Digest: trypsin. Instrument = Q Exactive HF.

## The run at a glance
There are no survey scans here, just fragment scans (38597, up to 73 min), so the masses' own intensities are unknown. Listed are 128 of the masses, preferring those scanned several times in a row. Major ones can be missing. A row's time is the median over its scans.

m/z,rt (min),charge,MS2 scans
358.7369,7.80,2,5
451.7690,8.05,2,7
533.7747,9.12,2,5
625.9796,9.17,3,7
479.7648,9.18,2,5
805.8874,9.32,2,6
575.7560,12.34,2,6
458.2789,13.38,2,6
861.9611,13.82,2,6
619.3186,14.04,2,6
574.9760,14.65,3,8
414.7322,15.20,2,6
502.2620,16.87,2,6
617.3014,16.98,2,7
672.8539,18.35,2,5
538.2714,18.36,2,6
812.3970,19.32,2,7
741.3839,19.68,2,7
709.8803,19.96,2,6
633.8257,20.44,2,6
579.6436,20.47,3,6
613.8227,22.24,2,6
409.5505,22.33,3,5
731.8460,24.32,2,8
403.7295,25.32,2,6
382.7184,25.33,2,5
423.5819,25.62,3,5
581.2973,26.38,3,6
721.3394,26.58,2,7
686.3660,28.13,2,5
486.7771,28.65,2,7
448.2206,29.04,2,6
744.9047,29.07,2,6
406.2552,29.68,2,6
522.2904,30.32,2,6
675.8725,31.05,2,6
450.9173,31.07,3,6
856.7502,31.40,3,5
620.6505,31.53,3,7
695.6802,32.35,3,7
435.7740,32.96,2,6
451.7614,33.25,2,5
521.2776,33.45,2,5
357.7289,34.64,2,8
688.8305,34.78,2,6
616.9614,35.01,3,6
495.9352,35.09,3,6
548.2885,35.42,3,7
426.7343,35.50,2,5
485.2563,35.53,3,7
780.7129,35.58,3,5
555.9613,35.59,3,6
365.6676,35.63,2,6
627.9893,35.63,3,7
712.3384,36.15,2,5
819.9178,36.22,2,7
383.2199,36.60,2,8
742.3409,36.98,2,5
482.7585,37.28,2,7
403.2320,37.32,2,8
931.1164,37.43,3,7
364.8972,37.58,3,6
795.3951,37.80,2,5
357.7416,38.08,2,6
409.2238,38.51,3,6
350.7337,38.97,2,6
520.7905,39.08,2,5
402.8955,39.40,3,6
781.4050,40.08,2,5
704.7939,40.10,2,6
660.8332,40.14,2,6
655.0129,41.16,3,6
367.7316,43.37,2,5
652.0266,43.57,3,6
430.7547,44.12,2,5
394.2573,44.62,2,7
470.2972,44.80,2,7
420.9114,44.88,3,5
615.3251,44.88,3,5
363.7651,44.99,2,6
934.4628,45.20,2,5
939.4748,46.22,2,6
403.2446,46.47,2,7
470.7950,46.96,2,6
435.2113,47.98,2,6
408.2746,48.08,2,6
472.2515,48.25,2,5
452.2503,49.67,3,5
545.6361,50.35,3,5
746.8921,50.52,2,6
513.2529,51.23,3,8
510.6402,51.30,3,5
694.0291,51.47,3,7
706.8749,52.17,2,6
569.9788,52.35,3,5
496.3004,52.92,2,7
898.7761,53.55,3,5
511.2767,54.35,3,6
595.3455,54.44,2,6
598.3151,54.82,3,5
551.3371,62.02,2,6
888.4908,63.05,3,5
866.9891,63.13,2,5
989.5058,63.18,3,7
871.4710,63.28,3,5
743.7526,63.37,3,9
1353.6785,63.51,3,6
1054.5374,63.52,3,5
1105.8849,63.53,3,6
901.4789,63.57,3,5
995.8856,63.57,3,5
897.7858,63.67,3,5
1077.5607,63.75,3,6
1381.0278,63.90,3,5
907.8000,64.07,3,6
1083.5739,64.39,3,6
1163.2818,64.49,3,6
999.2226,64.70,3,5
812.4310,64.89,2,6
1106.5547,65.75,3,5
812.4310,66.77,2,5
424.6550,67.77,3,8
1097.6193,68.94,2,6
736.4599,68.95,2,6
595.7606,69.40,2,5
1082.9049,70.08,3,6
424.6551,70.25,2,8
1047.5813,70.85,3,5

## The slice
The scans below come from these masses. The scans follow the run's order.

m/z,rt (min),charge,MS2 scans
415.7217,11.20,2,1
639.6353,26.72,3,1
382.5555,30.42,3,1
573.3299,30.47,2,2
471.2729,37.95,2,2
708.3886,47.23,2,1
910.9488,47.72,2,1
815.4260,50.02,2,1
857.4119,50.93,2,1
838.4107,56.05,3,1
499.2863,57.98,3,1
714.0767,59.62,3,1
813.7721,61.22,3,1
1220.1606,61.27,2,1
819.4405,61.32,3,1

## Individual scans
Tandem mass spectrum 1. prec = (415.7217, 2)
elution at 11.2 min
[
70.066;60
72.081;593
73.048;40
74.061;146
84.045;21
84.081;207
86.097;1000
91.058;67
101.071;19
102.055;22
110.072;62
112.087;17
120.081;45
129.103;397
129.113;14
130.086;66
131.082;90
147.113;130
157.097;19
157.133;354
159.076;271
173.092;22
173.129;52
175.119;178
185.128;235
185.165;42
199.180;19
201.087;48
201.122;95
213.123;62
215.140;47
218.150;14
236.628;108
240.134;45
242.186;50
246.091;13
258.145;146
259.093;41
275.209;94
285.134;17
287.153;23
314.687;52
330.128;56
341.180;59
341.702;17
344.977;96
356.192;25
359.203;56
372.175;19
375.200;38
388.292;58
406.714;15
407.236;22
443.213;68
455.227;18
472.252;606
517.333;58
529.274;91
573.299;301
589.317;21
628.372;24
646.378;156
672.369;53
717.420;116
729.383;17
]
Fragment ions: y1 +R 175.119; y3 +AE 375.200; y4 +P 472.252; y4 2+ 236.628; y5 +T 573.299; y5 2+ 287.153; y6 +V 672.369; y7 +G 729.383; b2 +TG 159.076; b3 +V 258.145; y4-NH3 455.227; y7-H2O 2+ 356.192; b3-H2O 240.134; b4-H2O 341.180; a1 74.061; a2 131.082; parent-H2O 2+ 406.714; imm P 70.066; imm V 72.081; imm E-H2O 84.045; imm E 102.055; imm R-NH3 112.087; imm R 129.113
Candidate: TGVTPAER, probability 99%

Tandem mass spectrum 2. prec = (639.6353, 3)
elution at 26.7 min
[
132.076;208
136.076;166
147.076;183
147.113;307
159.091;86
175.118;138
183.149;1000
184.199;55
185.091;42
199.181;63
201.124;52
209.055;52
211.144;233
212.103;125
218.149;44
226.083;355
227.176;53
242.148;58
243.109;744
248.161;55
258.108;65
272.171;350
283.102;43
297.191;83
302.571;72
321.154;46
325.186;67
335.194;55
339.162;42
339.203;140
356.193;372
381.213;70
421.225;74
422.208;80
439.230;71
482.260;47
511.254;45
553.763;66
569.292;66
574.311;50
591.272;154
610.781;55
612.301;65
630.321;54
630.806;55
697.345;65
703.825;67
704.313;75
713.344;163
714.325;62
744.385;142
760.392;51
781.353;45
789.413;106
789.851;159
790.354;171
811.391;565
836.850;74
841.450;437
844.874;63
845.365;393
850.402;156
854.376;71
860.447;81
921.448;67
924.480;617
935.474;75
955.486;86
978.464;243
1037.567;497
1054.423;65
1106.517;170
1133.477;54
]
Fragment ions: y1 +K 147.113; y2 +T 248.161; y3 +S 335.194; y5 +NY 612.301; y6 +T 713.344; y7 +H 850.402; y8 +A 921.448; y9 +G 978.464; y11 +GA 1106.517; y11 2+ 553.763; y12 2+ +N 610.781; y13 2+ +W 703.825; y15 2+ +GD 789.851; b2 +PI 211.144; b3 +Q 339.203; b5 +GD 511.254; y15-NH3 2+ 781.353; y16-H2O 2+ 844.874; y16-NH3 2+ 845.365; a2 183.149; int NGA 243.109; imm Y 136.076; imm W 159.091; y15 2+ isotope 790.354
Candidate: PIQGDWNGAGAHTNYSTK, probability 99%

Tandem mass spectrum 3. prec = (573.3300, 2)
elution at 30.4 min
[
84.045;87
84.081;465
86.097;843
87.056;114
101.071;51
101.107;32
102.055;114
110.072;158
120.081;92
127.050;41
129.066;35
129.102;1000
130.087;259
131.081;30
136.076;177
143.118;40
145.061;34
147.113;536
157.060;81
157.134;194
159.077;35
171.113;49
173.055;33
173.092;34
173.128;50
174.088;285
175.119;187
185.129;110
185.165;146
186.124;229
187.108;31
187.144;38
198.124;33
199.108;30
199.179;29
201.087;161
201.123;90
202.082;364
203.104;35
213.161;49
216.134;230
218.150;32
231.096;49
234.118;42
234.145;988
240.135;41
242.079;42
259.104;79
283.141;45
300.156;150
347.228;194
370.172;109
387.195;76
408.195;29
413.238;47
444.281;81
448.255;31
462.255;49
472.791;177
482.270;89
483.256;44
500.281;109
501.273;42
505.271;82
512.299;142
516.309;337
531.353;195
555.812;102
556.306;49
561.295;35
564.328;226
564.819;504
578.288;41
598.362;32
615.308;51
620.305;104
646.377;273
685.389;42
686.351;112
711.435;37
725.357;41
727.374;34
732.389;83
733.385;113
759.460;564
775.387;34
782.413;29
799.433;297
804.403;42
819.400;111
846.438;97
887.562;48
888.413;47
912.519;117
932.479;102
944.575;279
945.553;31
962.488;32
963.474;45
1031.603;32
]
Fragment ions: y1 +K 147.113; y2 +S 234.145; y3 +I 347.228; y5 +AL 531.353; y6 +D 646.377; y7 +L 759.460; y8 +K 887.562; y8 2+ 444.281; y9 +G 944.575; y9 2+ 472.791; y10 +S 1031.603; y10 2+ 516.309; b2 +NS 202.082; b3 +G 259.104; b4 +K 387.195; b5 +L 500.281; b6 +D 615.308; b7 +A 686.351; b8 +L 799.433; b9 +I 912.519; y1-H2O 129.102; y1-NH3 130.087; y2-H2O 216.134; b3-NH3 242.079; b4-NH3 370.172; b5-H2O 482.270; b5-NH3 483.256; b8-NH3 782.413; a1 87.056; a2 174.088; parent-H2O 2+ 564.328; parent-NH3 2+ 564.819; int SG-H2O 127.050; int SG 145.061; int AL-CO 157.134; int IS-CO 173.128; int AL 185.129; int GK 186.124; int IS 201.123; int LDA 300.156; int LDAL 413.238; imm K-NH3 84.081; imm L/I 86.097; imm K 101.107
Candidate: NSGKLDALISK, probability 99%

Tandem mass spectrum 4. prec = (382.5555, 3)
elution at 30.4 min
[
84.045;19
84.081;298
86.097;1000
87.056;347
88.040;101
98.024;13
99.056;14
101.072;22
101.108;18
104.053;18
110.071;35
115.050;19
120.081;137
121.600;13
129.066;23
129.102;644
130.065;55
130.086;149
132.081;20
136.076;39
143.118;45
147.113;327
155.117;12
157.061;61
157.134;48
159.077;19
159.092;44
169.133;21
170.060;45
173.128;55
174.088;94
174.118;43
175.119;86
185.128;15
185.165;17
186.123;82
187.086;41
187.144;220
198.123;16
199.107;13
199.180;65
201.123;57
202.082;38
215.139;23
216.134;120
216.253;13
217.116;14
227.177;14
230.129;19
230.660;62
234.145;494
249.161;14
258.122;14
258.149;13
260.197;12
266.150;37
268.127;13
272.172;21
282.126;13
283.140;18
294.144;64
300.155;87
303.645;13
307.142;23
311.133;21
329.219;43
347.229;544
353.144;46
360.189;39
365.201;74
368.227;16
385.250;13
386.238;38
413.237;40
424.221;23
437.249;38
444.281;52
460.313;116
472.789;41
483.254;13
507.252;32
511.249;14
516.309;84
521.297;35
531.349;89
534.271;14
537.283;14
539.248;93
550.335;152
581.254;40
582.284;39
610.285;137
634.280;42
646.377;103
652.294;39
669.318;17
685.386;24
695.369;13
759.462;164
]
The same neutral mass as scan 3, in a different charge state and at about the same time. Recurring here: scan 3's y2, y3, y5, y6, y7, y8 2+, y9 2+ and y10 2+.
Fragment ions: y1 +K 147.113; y2 +S 234.145; y3 +I 347.229; y3 2+ 174.118; y4 +L 460.313; y4 2+ 230.660; y5 +A 531.349; y6 +D 646.377; y7 +L 759.462; y8 2+ +K 444.281; y9 2+ +G 472.789; y10 2+ +S 516.309; b2 +NS 202.082; y1-H2O 129.102; y1-NH3 130.086; y2-H2O 216.134; y2-NH3 217.116; y3-H2O 329.219; b5-NH3 483.254; b7-NH3 669.318; a1 87.056; a2 174.088; int AL-CO 157.134; int IS-CO 173.128; int AL 185.128; int GK 186.123; int LI-CO 199.180; int IS 201.123; int LI 227.177; int LDA 300.155; int SGKL 386.238; int LDAL 413.237; imm K-NH3 84.081; imm L/I 86.097; imm D 88.040; imm K 101.108
Candidate: NSGKLDALISK, probability 99%

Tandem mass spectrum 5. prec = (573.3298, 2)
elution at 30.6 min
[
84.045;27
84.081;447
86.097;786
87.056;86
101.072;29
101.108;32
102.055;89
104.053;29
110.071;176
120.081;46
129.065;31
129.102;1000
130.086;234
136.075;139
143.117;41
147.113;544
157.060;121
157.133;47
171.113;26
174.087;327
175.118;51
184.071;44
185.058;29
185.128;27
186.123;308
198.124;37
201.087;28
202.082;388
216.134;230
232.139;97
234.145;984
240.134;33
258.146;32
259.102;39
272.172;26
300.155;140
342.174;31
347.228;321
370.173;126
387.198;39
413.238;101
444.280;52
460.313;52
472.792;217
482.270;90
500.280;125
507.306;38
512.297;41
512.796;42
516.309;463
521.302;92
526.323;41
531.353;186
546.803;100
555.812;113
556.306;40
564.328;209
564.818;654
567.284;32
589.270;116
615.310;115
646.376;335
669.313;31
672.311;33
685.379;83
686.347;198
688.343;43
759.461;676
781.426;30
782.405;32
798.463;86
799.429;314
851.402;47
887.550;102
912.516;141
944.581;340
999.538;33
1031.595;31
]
The same neutral mass as scan 4, at another charge and at about the same time. Recurring here: that scan's y3, y4, y5, y6, y7, y8 2+, y9 2+ and y10 2+.
Fragment ions: y1 +K 147.113; y2 +S 234.145; y3 +I 347.228; y4 +L 460.313; y5 +A 531.353; y6 +D 646.376; y7 +L 759.461; y8 +K 887.550; y8 2+ 444.280; y9 +G 944.581; y9 2+ 472.792; y10 2+ +S 516.309; b2 +NS 202.082; b3 +G 259.102; b4 +K 387.198; b5 +L 500.280; b6 +D 615.310; b7 +A 686.347; b8 +L 799.429; b9 +I 912.516; b10 +S 999.538; y1-H2O 129.102; y1-NH3 130.086; y2-H2O 216.134; y10-H2O 2+ 507.306; b2-H2O 184.071; b2-NH3 185.058; b4-NH3 370.173; b5-H2O 482.270; b7-NH3 669.313; b8-H2O 781.426; b8-NH3 782.405; a1 87.056; a2 174.087; parent-H2O 2+ 564.328; parent-NH3 2+ 564.818; int AL-CO 157.133; int AL 185.128; int GK 186.123; int LDA 300.155; int LDAL 413.238; imm K-NH3 84.081; imm L/I 86.097; imm K 101.108
Candidate: NSGKLDALISK, probability 99%

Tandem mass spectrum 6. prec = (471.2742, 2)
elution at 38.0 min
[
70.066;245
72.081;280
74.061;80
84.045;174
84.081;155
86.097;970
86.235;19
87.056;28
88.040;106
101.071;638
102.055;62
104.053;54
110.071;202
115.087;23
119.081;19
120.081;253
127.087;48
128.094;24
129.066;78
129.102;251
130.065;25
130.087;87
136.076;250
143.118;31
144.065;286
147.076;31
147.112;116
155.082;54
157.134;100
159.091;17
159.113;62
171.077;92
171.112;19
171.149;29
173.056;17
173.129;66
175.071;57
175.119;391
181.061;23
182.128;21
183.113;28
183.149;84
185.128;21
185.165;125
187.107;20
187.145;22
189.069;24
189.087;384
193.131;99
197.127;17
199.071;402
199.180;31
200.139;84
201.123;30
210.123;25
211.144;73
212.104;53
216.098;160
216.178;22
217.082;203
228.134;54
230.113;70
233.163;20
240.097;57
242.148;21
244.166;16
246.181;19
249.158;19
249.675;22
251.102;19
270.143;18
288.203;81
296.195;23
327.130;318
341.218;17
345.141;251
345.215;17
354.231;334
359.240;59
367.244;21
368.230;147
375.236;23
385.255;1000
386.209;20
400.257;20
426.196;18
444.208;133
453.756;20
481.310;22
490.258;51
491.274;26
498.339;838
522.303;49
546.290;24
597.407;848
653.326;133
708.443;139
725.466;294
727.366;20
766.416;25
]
Fragment ions: y1 +K 147.112; y2 +P 244.166; y3 +P 341.218; y5 +KK 597.407; y6 +Q 725.466; b2 +SE 217.082; b3 +Q 345.141; y1-H2O 129.102; y1-NH3 130.087; y6-NH3 708.443; b2-H2O 199.071; b3-H2O 327.130; a2 189.087; int QKK 385.255; imm P 70.066; imm E-H2O 84.045; imm K-NH3 84.081; imm Q 101.071; imm E 102.055
Candidate: SEQKKPPK, probability 35%

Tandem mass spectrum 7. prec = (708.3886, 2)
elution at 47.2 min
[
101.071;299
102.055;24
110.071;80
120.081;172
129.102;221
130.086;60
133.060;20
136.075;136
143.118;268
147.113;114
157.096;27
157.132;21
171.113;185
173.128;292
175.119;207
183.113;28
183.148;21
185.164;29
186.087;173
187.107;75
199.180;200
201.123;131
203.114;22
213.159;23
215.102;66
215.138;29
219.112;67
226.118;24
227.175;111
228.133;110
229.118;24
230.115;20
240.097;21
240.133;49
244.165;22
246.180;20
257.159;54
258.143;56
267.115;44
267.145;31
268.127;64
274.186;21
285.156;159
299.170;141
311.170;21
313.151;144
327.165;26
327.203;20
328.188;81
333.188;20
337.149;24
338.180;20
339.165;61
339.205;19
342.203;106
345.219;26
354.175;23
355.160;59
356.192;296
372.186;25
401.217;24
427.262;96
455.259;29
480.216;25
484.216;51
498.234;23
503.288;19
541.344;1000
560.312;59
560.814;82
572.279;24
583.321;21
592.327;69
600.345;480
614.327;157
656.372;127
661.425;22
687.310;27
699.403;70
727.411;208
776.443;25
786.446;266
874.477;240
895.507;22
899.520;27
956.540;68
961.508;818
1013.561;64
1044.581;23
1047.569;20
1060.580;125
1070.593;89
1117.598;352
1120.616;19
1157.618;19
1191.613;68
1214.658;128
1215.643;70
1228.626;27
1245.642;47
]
Fragment ions: y1 +R 175.119; y2 +V 274.186; y5 +PVA 541.344; y6 +D 656.372; y7 +A 727.411; y8 +F 874.477; y9 +S 961.508; y10 +V 1060.580; y11 +G 1117.598; b2 +AV 171.113; b3 +Q 299.170; b4 +G 356.192; b5 +V 455.259; y2-NH3 257.159; y4-NH3 427.262; y12-NH3 1228.626; y12-H2O 2+ 614.327; b4-H2O 338.180; b4-NH3 339.165; a2 143.118; int GV-CO 129.102; int GV 157.096; int QG 186.087; int VS 187.107; int FA 219.112; int VQ 228.133; int VQG 285.156; int QGVS 372.186; imm Q 101.071; imm F 120.081
Candidate: AVQGVSFADPVAVR, probability 99%

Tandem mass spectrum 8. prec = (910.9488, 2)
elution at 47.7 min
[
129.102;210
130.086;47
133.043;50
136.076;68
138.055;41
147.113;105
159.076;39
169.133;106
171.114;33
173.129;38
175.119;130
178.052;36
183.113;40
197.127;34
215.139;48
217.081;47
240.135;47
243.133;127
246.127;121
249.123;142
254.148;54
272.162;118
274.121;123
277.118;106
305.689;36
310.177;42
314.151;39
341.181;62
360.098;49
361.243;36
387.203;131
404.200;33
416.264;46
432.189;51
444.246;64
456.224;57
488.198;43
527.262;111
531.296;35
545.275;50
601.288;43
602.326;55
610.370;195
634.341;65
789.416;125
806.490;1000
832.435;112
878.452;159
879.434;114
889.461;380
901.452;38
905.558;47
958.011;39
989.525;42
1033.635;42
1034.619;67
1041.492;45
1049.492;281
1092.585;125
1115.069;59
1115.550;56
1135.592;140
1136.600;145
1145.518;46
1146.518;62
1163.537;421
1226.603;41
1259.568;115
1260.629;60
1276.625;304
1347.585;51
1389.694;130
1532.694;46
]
Fragment ions: y1 +K 147.113; y3 +TL 361.243; y6 +GSE 634.341; y8 +PT 832.435; y9 +G 889.461; y10 +C[+57.0215] 1049.492; y11 +N 1163.537; y12 +L 1276.625; y13 +L 1389.694; b2 +AS 159.076; b3 +I 272.162; b4 +C[+57.0215] 432.189; b5 +L 545.275; y1-H2O 129.102; y1-NH3 130.086; y11-H2O 1145.518; y11-NH3 1146.518; y14-NH3 1532.694; b3-H2O 254.148; b5-H2O 527.262; int IC[+57.0215]L 387.203; imm C(cam) 133.043
Candidate: ASIC[+57.0215]LLNC[+57.0215]GPTGSETLK, probability 99%

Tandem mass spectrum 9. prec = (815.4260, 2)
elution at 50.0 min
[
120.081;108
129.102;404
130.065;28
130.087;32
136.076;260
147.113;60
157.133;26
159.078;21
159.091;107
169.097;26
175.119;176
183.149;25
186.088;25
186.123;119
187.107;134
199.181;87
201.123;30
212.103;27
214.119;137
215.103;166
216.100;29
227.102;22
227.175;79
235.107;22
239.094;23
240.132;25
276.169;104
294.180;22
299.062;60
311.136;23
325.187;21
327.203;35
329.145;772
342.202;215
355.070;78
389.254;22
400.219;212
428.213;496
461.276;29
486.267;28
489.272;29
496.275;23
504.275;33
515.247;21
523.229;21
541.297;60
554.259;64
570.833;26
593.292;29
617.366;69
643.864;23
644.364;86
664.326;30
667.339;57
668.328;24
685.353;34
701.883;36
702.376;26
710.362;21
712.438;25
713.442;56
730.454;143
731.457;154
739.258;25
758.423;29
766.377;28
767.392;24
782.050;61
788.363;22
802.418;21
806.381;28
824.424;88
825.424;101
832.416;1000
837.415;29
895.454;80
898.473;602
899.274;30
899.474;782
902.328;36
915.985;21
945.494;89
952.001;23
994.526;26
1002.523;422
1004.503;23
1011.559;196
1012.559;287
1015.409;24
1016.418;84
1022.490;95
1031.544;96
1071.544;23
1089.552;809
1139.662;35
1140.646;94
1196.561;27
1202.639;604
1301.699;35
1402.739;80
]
Fragment ions: y1 +R 175.119; y5 593.292; y6 +A 664.326; y8 +PA 832.416; y9 +L 945.494; y10 +G 1002.523; y11 +S 1089.552; y12 +I 1202.639; y13 +V 1301.699; b2 +DV 215.103; b3 +N 329.145; b4 +V 428.213; b5 +I 541.297; b7 +SG 685.353; y11-H2O 1071.544; b3-H2O 311.136; b7-H2O 667.339; b7-NH3 668.328; a2 187.107; a4 400.219; int PA 169.097; int VN-CO 186.123; int IS 201.123; int VN 214.119; int PAA 240.132; int NVI 327.203
Candidate: DVNVISGLPAATSTER, probability 99%

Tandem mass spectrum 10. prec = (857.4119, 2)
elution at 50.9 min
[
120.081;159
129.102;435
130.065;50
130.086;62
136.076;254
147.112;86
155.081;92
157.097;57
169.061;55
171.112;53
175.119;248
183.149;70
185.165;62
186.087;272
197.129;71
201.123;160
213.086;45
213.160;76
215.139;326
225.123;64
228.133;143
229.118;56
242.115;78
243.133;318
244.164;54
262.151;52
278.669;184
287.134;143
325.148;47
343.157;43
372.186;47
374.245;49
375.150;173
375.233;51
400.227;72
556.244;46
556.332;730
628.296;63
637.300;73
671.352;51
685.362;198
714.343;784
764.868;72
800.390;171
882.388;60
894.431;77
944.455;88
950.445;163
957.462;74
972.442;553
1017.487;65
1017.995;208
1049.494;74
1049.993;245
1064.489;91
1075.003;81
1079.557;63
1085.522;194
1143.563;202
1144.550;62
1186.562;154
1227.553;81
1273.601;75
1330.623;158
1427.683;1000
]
Fragment ions: y1 +R 175.119; y2 +S 262.151; y3 +L 375.233; y5 +YF 685.362; y6 +D 800.390; y8 +GD 972.442; y9 +L 1085.522; y10 +T 1186.562; y11 +S 1273.601; y11 2+ 637.300; y12 +G 1330.623; y13 +P 1427.683; y13 2+ 714.343; y14 2+ +T 764.868; b2 +NA 186.087; b3 +T 287.134; y11-H2O 2+ 628.296; b2-NH3 169.061; int PG 155.081; int LG 171.112; int TL-H2O 197.129; int LS 201.123; int TL 215.139; imm F 120.081; imm Y 136.076
Candidate: NATPGSTLGDDYFLSR, probability 99%

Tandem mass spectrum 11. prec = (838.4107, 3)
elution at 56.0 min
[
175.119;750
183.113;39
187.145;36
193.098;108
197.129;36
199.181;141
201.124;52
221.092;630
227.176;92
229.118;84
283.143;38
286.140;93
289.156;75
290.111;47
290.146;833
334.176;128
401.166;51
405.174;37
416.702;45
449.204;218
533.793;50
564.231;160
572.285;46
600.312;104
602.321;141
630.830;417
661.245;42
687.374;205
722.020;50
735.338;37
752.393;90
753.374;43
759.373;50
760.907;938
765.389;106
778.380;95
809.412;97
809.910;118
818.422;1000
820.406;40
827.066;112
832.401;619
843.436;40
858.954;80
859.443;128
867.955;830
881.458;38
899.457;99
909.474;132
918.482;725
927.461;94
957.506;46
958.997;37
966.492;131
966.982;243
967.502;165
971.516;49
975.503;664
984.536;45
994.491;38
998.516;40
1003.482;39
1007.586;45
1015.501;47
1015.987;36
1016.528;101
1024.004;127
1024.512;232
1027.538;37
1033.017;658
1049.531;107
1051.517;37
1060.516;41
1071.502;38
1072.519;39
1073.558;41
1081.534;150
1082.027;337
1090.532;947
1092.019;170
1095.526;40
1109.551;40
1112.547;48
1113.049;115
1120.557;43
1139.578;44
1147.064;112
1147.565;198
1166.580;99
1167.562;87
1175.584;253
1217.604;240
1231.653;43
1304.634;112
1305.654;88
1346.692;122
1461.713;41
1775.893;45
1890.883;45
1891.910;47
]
Fragment ions: y1 +R 175.119; y2 +D 290.146; y3 +D 405.174; y9 2+ 533.793; y10 2+ +H 602.321; y11 2+ +G 630.830; y12 2+ +I 687.374; y13 2+ +F 760.907; y14 2+ +D 818.422; y15 2+ +V 867.955; y16 2+ +T 918.482; y17 2+ +N 975.503; y18 2+ +D 1033.017; y19 2+ +D 1090.532; y20 2+ +L 1147.064; y21 2+ +G 1175.584; b2 +YG 221.092; b3 +L 334.176; b4 +D 449.204; b5 +D 564.231; b20 2+ 1112.547; y13-NH3 2+ 752.393; y14-H2O 2+ 809.412; y14-NH3 2+ 809.910; y15-H2O 2+ 858.954; y15-NH3 2+ 859.443; y16-H2O 2+ 909.474; y17-H2O 2+ 966.492; y17-NH3 2+ 966.982; y18-H2O 2+ 1024.004; y18-NH3 2+ 1024.512; y19-H2O 2+ 1081.534; y21-H2O 2+ 1166.580; b6-NH3 661.245; a2 193.098; parent-H2O 3+ 832.401; int TV-H2O 183.113; int TV 201.124; int LD 229.118; int GLD 286.140; int GLDD 401.166; y19-H2O 2+ isotope 1082.027; b20 2+ isotope 1113.049; y20 2+ isotope 1147.565
Candidate: YGLDDNTVDFIGHALALHRDDR, probability 99%

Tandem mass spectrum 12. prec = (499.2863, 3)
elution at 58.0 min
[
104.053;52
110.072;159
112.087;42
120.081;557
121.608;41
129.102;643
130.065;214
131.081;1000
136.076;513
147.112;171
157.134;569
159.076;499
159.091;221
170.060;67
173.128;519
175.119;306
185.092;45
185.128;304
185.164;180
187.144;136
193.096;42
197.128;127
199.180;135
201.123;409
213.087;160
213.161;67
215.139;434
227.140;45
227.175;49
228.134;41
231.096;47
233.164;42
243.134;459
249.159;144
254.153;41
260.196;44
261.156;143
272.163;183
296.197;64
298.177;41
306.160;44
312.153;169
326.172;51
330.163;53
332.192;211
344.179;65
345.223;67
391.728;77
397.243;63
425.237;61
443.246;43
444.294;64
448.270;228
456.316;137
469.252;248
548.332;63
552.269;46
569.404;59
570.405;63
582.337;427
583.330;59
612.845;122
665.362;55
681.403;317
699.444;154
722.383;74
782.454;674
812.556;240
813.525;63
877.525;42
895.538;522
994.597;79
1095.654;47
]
Fragment ions: y1 +K 147.112; y3 +GG 261.156; y3 2+ 131.081; y4 +A 332.192; y5 +H 469.252; y6 +L 582.337; y7 +V 681.403; y8 +T 782.454; y8 2+ 391.728; y9 +L 895.538; y9 2+ 448.270; y10 +V 994.597; y11 +T 1095.654; y11 2+ 548.332; y12 2+ +E 612.845; b2 +SA 159.076; b3 +L 272.163; y1-H2O 129.102; y9-H2O 877.525; b3-H2O 254.153; int ETV-H2O 312.153; int LET-H2O 326.172; int ETV 330.163; int LET 344.179; int LETV 443.246; imm H 110.072
Candidate: SALETVLTVLHAGGK, probability 99%

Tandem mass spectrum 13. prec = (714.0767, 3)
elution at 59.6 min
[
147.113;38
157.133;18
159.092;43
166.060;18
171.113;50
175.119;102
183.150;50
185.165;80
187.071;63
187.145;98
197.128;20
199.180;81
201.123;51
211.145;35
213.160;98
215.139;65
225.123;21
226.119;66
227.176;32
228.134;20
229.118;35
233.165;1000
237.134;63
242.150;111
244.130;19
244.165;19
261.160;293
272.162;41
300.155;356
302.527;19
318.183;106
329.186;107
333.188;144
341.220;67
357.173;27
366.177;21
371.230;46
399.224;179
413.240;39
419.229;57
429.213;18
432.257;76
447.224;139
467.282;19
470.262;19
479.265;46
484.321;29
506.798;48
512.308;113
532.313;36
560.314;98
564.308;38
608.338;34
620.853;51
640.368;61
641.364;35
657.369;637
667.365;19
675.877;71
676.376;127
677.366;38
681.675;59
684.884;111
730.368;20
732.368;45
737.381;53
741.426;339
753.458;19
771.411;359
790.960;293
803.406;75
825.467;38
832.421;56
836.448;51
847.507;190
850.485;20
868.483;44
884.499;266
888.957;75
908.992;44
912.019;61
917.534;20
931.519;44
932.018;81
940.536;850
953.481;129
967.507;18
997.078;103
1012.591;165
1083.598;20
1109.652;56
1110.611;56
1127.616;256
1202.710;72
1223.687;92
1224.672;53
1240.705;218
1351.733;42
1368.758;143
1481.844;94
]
Fragment ions: y1 +R 175.119; y3 +AS 333.188; y4 +V 432.257; y6 +PQ 657.369; y6 2+ 329.186; y7 +N 771.411; y8 +L 884.499; y9 +K 1012.591; y9 2+ 506.798; y10 +D 1127.616; y10 2+ 564.308; y11 +L 1240.705; y11 2+ 620.853; y12 +Q 1368.758; y12 2+ 684.884; y13 +L 1481.844; y13 2+ 741.426; y15 2+ +IV 847.507; y16 2+ +E 912.019; y17 2+ +G 940.536; y18 2+ +L 997.078; b2 +FL 261.160; b3 +G 318.183; b4 +E 447.224; b5 +I 560.314; b14 2+ 790.960; y11-NH3 1223.687; y12-NH3 1351.733; y12-H2O 2+ 675.877; y12-NH3 2+ 676.376; y17-NH3 2+ 932.018; b4-H2O 429.213; b6-H2O 641.364; b10-H2O 1110.611; b17-NH3 2+ 931.519; a2 233.165; a4 419.229; a5 532.313; int LG 171.113; int IV-CO 185.165; int GE 187.071; int LD-CO 201.123; int IV 213.160; int PQ 226.119; int LN 228.134; int LD 229.118; int LQ 242.150; int DK 244.130; int LGE 300.155; int VLQ 341.220; int GEIV 399.224; int LGEI 413.240; int LQLD 470.262
Candidate: FLGEIVLQLDKLNPQVASR, probability 99%

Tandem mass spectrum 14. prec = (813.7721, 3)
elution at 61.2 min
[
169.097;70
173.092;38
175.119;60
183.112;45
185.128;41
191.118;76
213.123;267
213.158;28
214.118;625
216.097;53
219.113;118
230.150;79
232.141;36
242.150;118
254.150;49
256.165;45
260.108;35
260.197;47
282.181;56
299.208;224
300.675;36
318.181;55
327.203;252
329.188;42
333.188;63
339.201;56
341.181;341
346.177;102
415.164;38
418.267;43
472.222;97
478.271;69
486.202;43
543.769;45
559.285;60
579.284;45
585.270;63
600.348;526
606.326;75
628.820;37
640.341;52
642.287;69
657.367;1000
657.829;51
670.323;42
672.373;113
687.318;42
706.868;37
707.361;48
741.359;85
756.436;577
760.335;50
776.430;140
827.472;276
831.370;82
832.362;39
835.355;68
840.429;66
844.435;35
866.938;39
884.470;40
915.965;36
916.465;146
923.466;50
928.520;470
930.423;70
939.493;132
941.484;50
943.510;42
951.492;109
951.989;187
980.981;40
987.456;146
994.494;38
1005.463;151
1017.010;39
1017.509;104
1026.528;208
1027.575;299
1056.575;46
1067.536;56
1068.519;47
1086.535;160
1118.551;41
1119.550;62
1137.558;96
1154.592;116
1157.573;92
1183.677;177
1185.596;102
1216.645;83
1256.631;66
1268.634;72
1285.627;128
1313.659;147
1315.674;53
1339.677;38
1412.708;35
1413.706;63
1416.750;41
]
Fragment ions: y1 +R 175.119; y2 +G 232.141; y3 +T 333.188; y6 +PGL 600.348; y6 2+ 300.675; y7 +G 657.367; y7 2+ 329.188; y8 +V 756.436; y9 +A 827.472; y10 +T 928.520; y11 +V 1027.575; y13 +GV 1183.677; y19 2+ 884.470; b3 +AAA 214.118; b4 +L 327.203; b7 +PFT 672.373; b11 1086.535; b12 +A 1157.573; b13 +V 1256.631; b14 +G 1313.659; b15 +V 1412.708; y7-NH3 640.341; b11-H2O 1068.519; a4 299.208; int TA 173.092; int AL 185.128; int VGP 254.150; int AAL 256.165; int ALP 282.181; int PFT 346.177; int PGME 415.164; int PGMEA 486.202; int PGMEAV 585.270
Candidate: AAALPFTPGMEAVGVVTAVGPGLTGR, probability 99%

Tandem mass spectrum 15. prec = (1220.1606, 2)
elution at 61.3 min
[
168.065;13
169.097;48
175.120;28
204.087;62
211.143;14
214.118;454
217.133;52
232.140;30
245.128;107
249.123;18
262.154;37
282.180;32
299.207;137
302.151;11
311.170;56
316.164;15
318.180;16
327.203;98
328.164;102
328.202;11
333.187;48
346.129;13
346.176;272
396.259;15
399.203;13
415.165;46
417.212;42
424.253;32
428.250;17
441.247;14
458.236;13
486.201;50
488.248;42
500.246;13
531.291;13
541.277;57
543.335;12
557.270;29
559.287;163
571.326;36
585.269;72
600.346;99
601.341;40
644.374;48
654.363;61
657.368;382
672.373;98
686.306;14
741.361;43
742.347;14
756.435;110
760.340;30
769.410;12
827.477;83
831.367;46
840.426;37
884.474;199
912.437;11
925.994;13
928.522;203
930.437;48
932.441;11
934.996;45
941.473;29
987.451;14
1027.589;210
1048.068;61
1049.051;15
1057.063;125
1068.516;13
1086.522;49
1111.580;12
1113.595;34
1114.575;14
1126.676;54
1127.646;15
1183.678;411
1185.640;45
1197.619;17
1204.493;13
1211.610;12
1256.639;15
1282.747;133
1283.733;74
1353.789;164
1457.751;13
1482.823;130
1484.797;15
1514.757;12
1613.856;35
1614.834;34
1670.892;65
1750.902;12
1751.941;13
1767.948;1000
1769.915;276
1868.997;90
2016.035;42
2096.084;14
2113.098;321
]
Same neutral mass as scan 14, in a different charge state and at about the same time. The peaks in common include scan 14's y6, y7, y8, y9, y10, y11, y13 and y19 2+.
Fragment ions: y1 +R 175.120; y2 +G 232.140; y3 +T 333.187; y6 +PGL 600.346; y7 +G 657.368; y8 +V 756.435; y9 +A 827.477; y10 +T 928.522; y11 +V 1027.589; y12 +V 1126.676; y13 +G 1183.678; y14 +V 1282.747; y15 +A 1353.789; y16 +E 1482.823; y17 +M 1613.856; y18 +G 1670.892; y19 +P 1767.948; y19 2+ 884.474; y20 +T 1868.997; y20 2+ 934.996; y21 +F 2016.035; y22 +P 2113.098; y22 2+ 1057.063; y23 2+ +L 1113.595; b3 +AAA 214.118; b4 +L 327.203; b5 +P 424.253; b6 +F 571.326; b7 +T 672.373; b8 +P 769.410; b11 +GME 1086.522; b13 +AV 1256.639; y3-NH3 316.164; y19-NH3 1750.902; y20-H2O 2+ 925.994; y22-NH3 2096.084; y22-H2O 2+ 1048.068; b7-H2O 654.363; b11-H2O 1068.516; a4 299.207; a5 396.259; a7 644.374; int LP 211.143; int PF-CO 217.133; int PF 245.128; int FT 249.123; int ALP 282.180; int VGPG 311.170; int PFT-H2O 328.164; int PFT 346.176; int PGME 415.165; int PGMEA 486.201; int PGMEAV 585.269
Candidate: AAALPFTPGMEAVGVVTAVGPGLTGR, probability 99%

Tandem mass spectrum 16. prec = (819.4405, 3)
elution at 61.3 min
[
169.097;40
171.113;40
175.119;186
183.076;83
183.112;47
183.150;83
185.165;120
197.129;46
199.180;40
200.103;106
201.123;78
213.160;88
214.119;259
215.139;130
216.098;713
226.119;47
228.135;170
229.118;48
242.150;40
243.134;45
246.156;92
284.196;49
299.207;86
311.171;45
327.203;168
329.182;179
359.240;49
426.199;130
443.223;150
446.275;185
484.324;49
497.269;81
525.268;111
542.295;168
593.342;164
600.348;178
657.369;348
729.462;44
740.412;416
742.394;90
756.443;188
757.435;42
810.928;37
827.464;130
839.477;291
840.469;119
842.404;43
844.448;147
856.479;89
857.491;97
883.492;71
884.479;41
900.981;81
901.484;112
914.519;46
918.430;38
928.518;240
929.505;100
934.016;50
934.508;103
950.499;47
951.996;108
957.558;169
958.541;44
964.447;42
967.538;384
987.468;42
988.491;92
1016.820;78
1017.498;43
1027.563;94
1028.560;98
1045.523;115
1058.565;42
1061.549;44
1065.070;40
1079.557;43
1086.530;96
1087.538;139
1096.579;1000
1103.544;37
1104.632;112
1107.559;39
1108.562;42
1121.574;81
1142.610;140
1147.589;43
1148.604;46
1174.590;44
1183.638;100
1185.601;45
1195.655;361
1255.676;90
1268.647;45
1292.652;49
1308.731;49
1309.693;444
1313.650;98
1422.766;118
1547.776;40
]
Fragment ions: y1 +R 175.119; y4 +LTG 446.275; y6 +PG 600.348; y7 +G 657.369; y7 2+ 329.182; y8 +V 756.443; y9 +A 827.464; y10 +T 928.518; y22 2+ 1065.070; b3 +AAA 214.119; b4 +L 327.203; y24-NH3 2+ 1148.604; y25-H2O 2+ 1183.638; a4 299.207
Candidate: AAALPFTPGM[+15.9949]EAVGVVTAVGPGLTGR selected as M+1, probability 55%; or AAALPFTP[+15.9949]GMEAVGVVTAVGPGLTGR selected as M+1, probability 20%; or AAALP[+15.9949]FTPGMEAVGVVTAVGPGLTGR selected as M+1, probability 15%

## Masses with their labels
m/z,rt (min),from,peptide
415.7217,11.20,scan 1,TGVTPAER
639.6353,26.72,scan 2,PIQGDWNGAGAHTNYSTK
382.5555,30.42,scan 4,NSGKLDALISK
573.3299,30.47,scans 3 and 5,NSGKLDALISK
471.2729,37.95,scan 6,SEQKKPPK (only a guess)
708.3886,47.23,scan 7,AVQGVSFADPVAVR
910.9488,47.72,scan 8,ASIC[+57.0215]LLNC[+57.0215]GPTGSETLK
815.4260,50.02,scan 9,DVNVISGLPAATSTER
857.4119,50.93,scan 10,NATPGSTLGDDYFLSR
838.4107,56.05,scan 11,YGLDDNTVDFIGHALALHRDDR
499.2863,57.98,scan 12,SALETVLTVLHAGGK
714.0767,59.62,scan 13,FLGEIVLQLDKLNPQVASR
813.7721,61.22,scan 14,AAALPFTPGMEAVGVVTAVGPGLTGR
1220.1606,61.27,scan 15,AAALPFTPGMEAVGVVTAVGPGLTGR
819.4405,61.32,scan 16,AAALPFTPGM[+15.9949]EAVGVVTAVGPGLTGR selected as M+1 (site uncertain)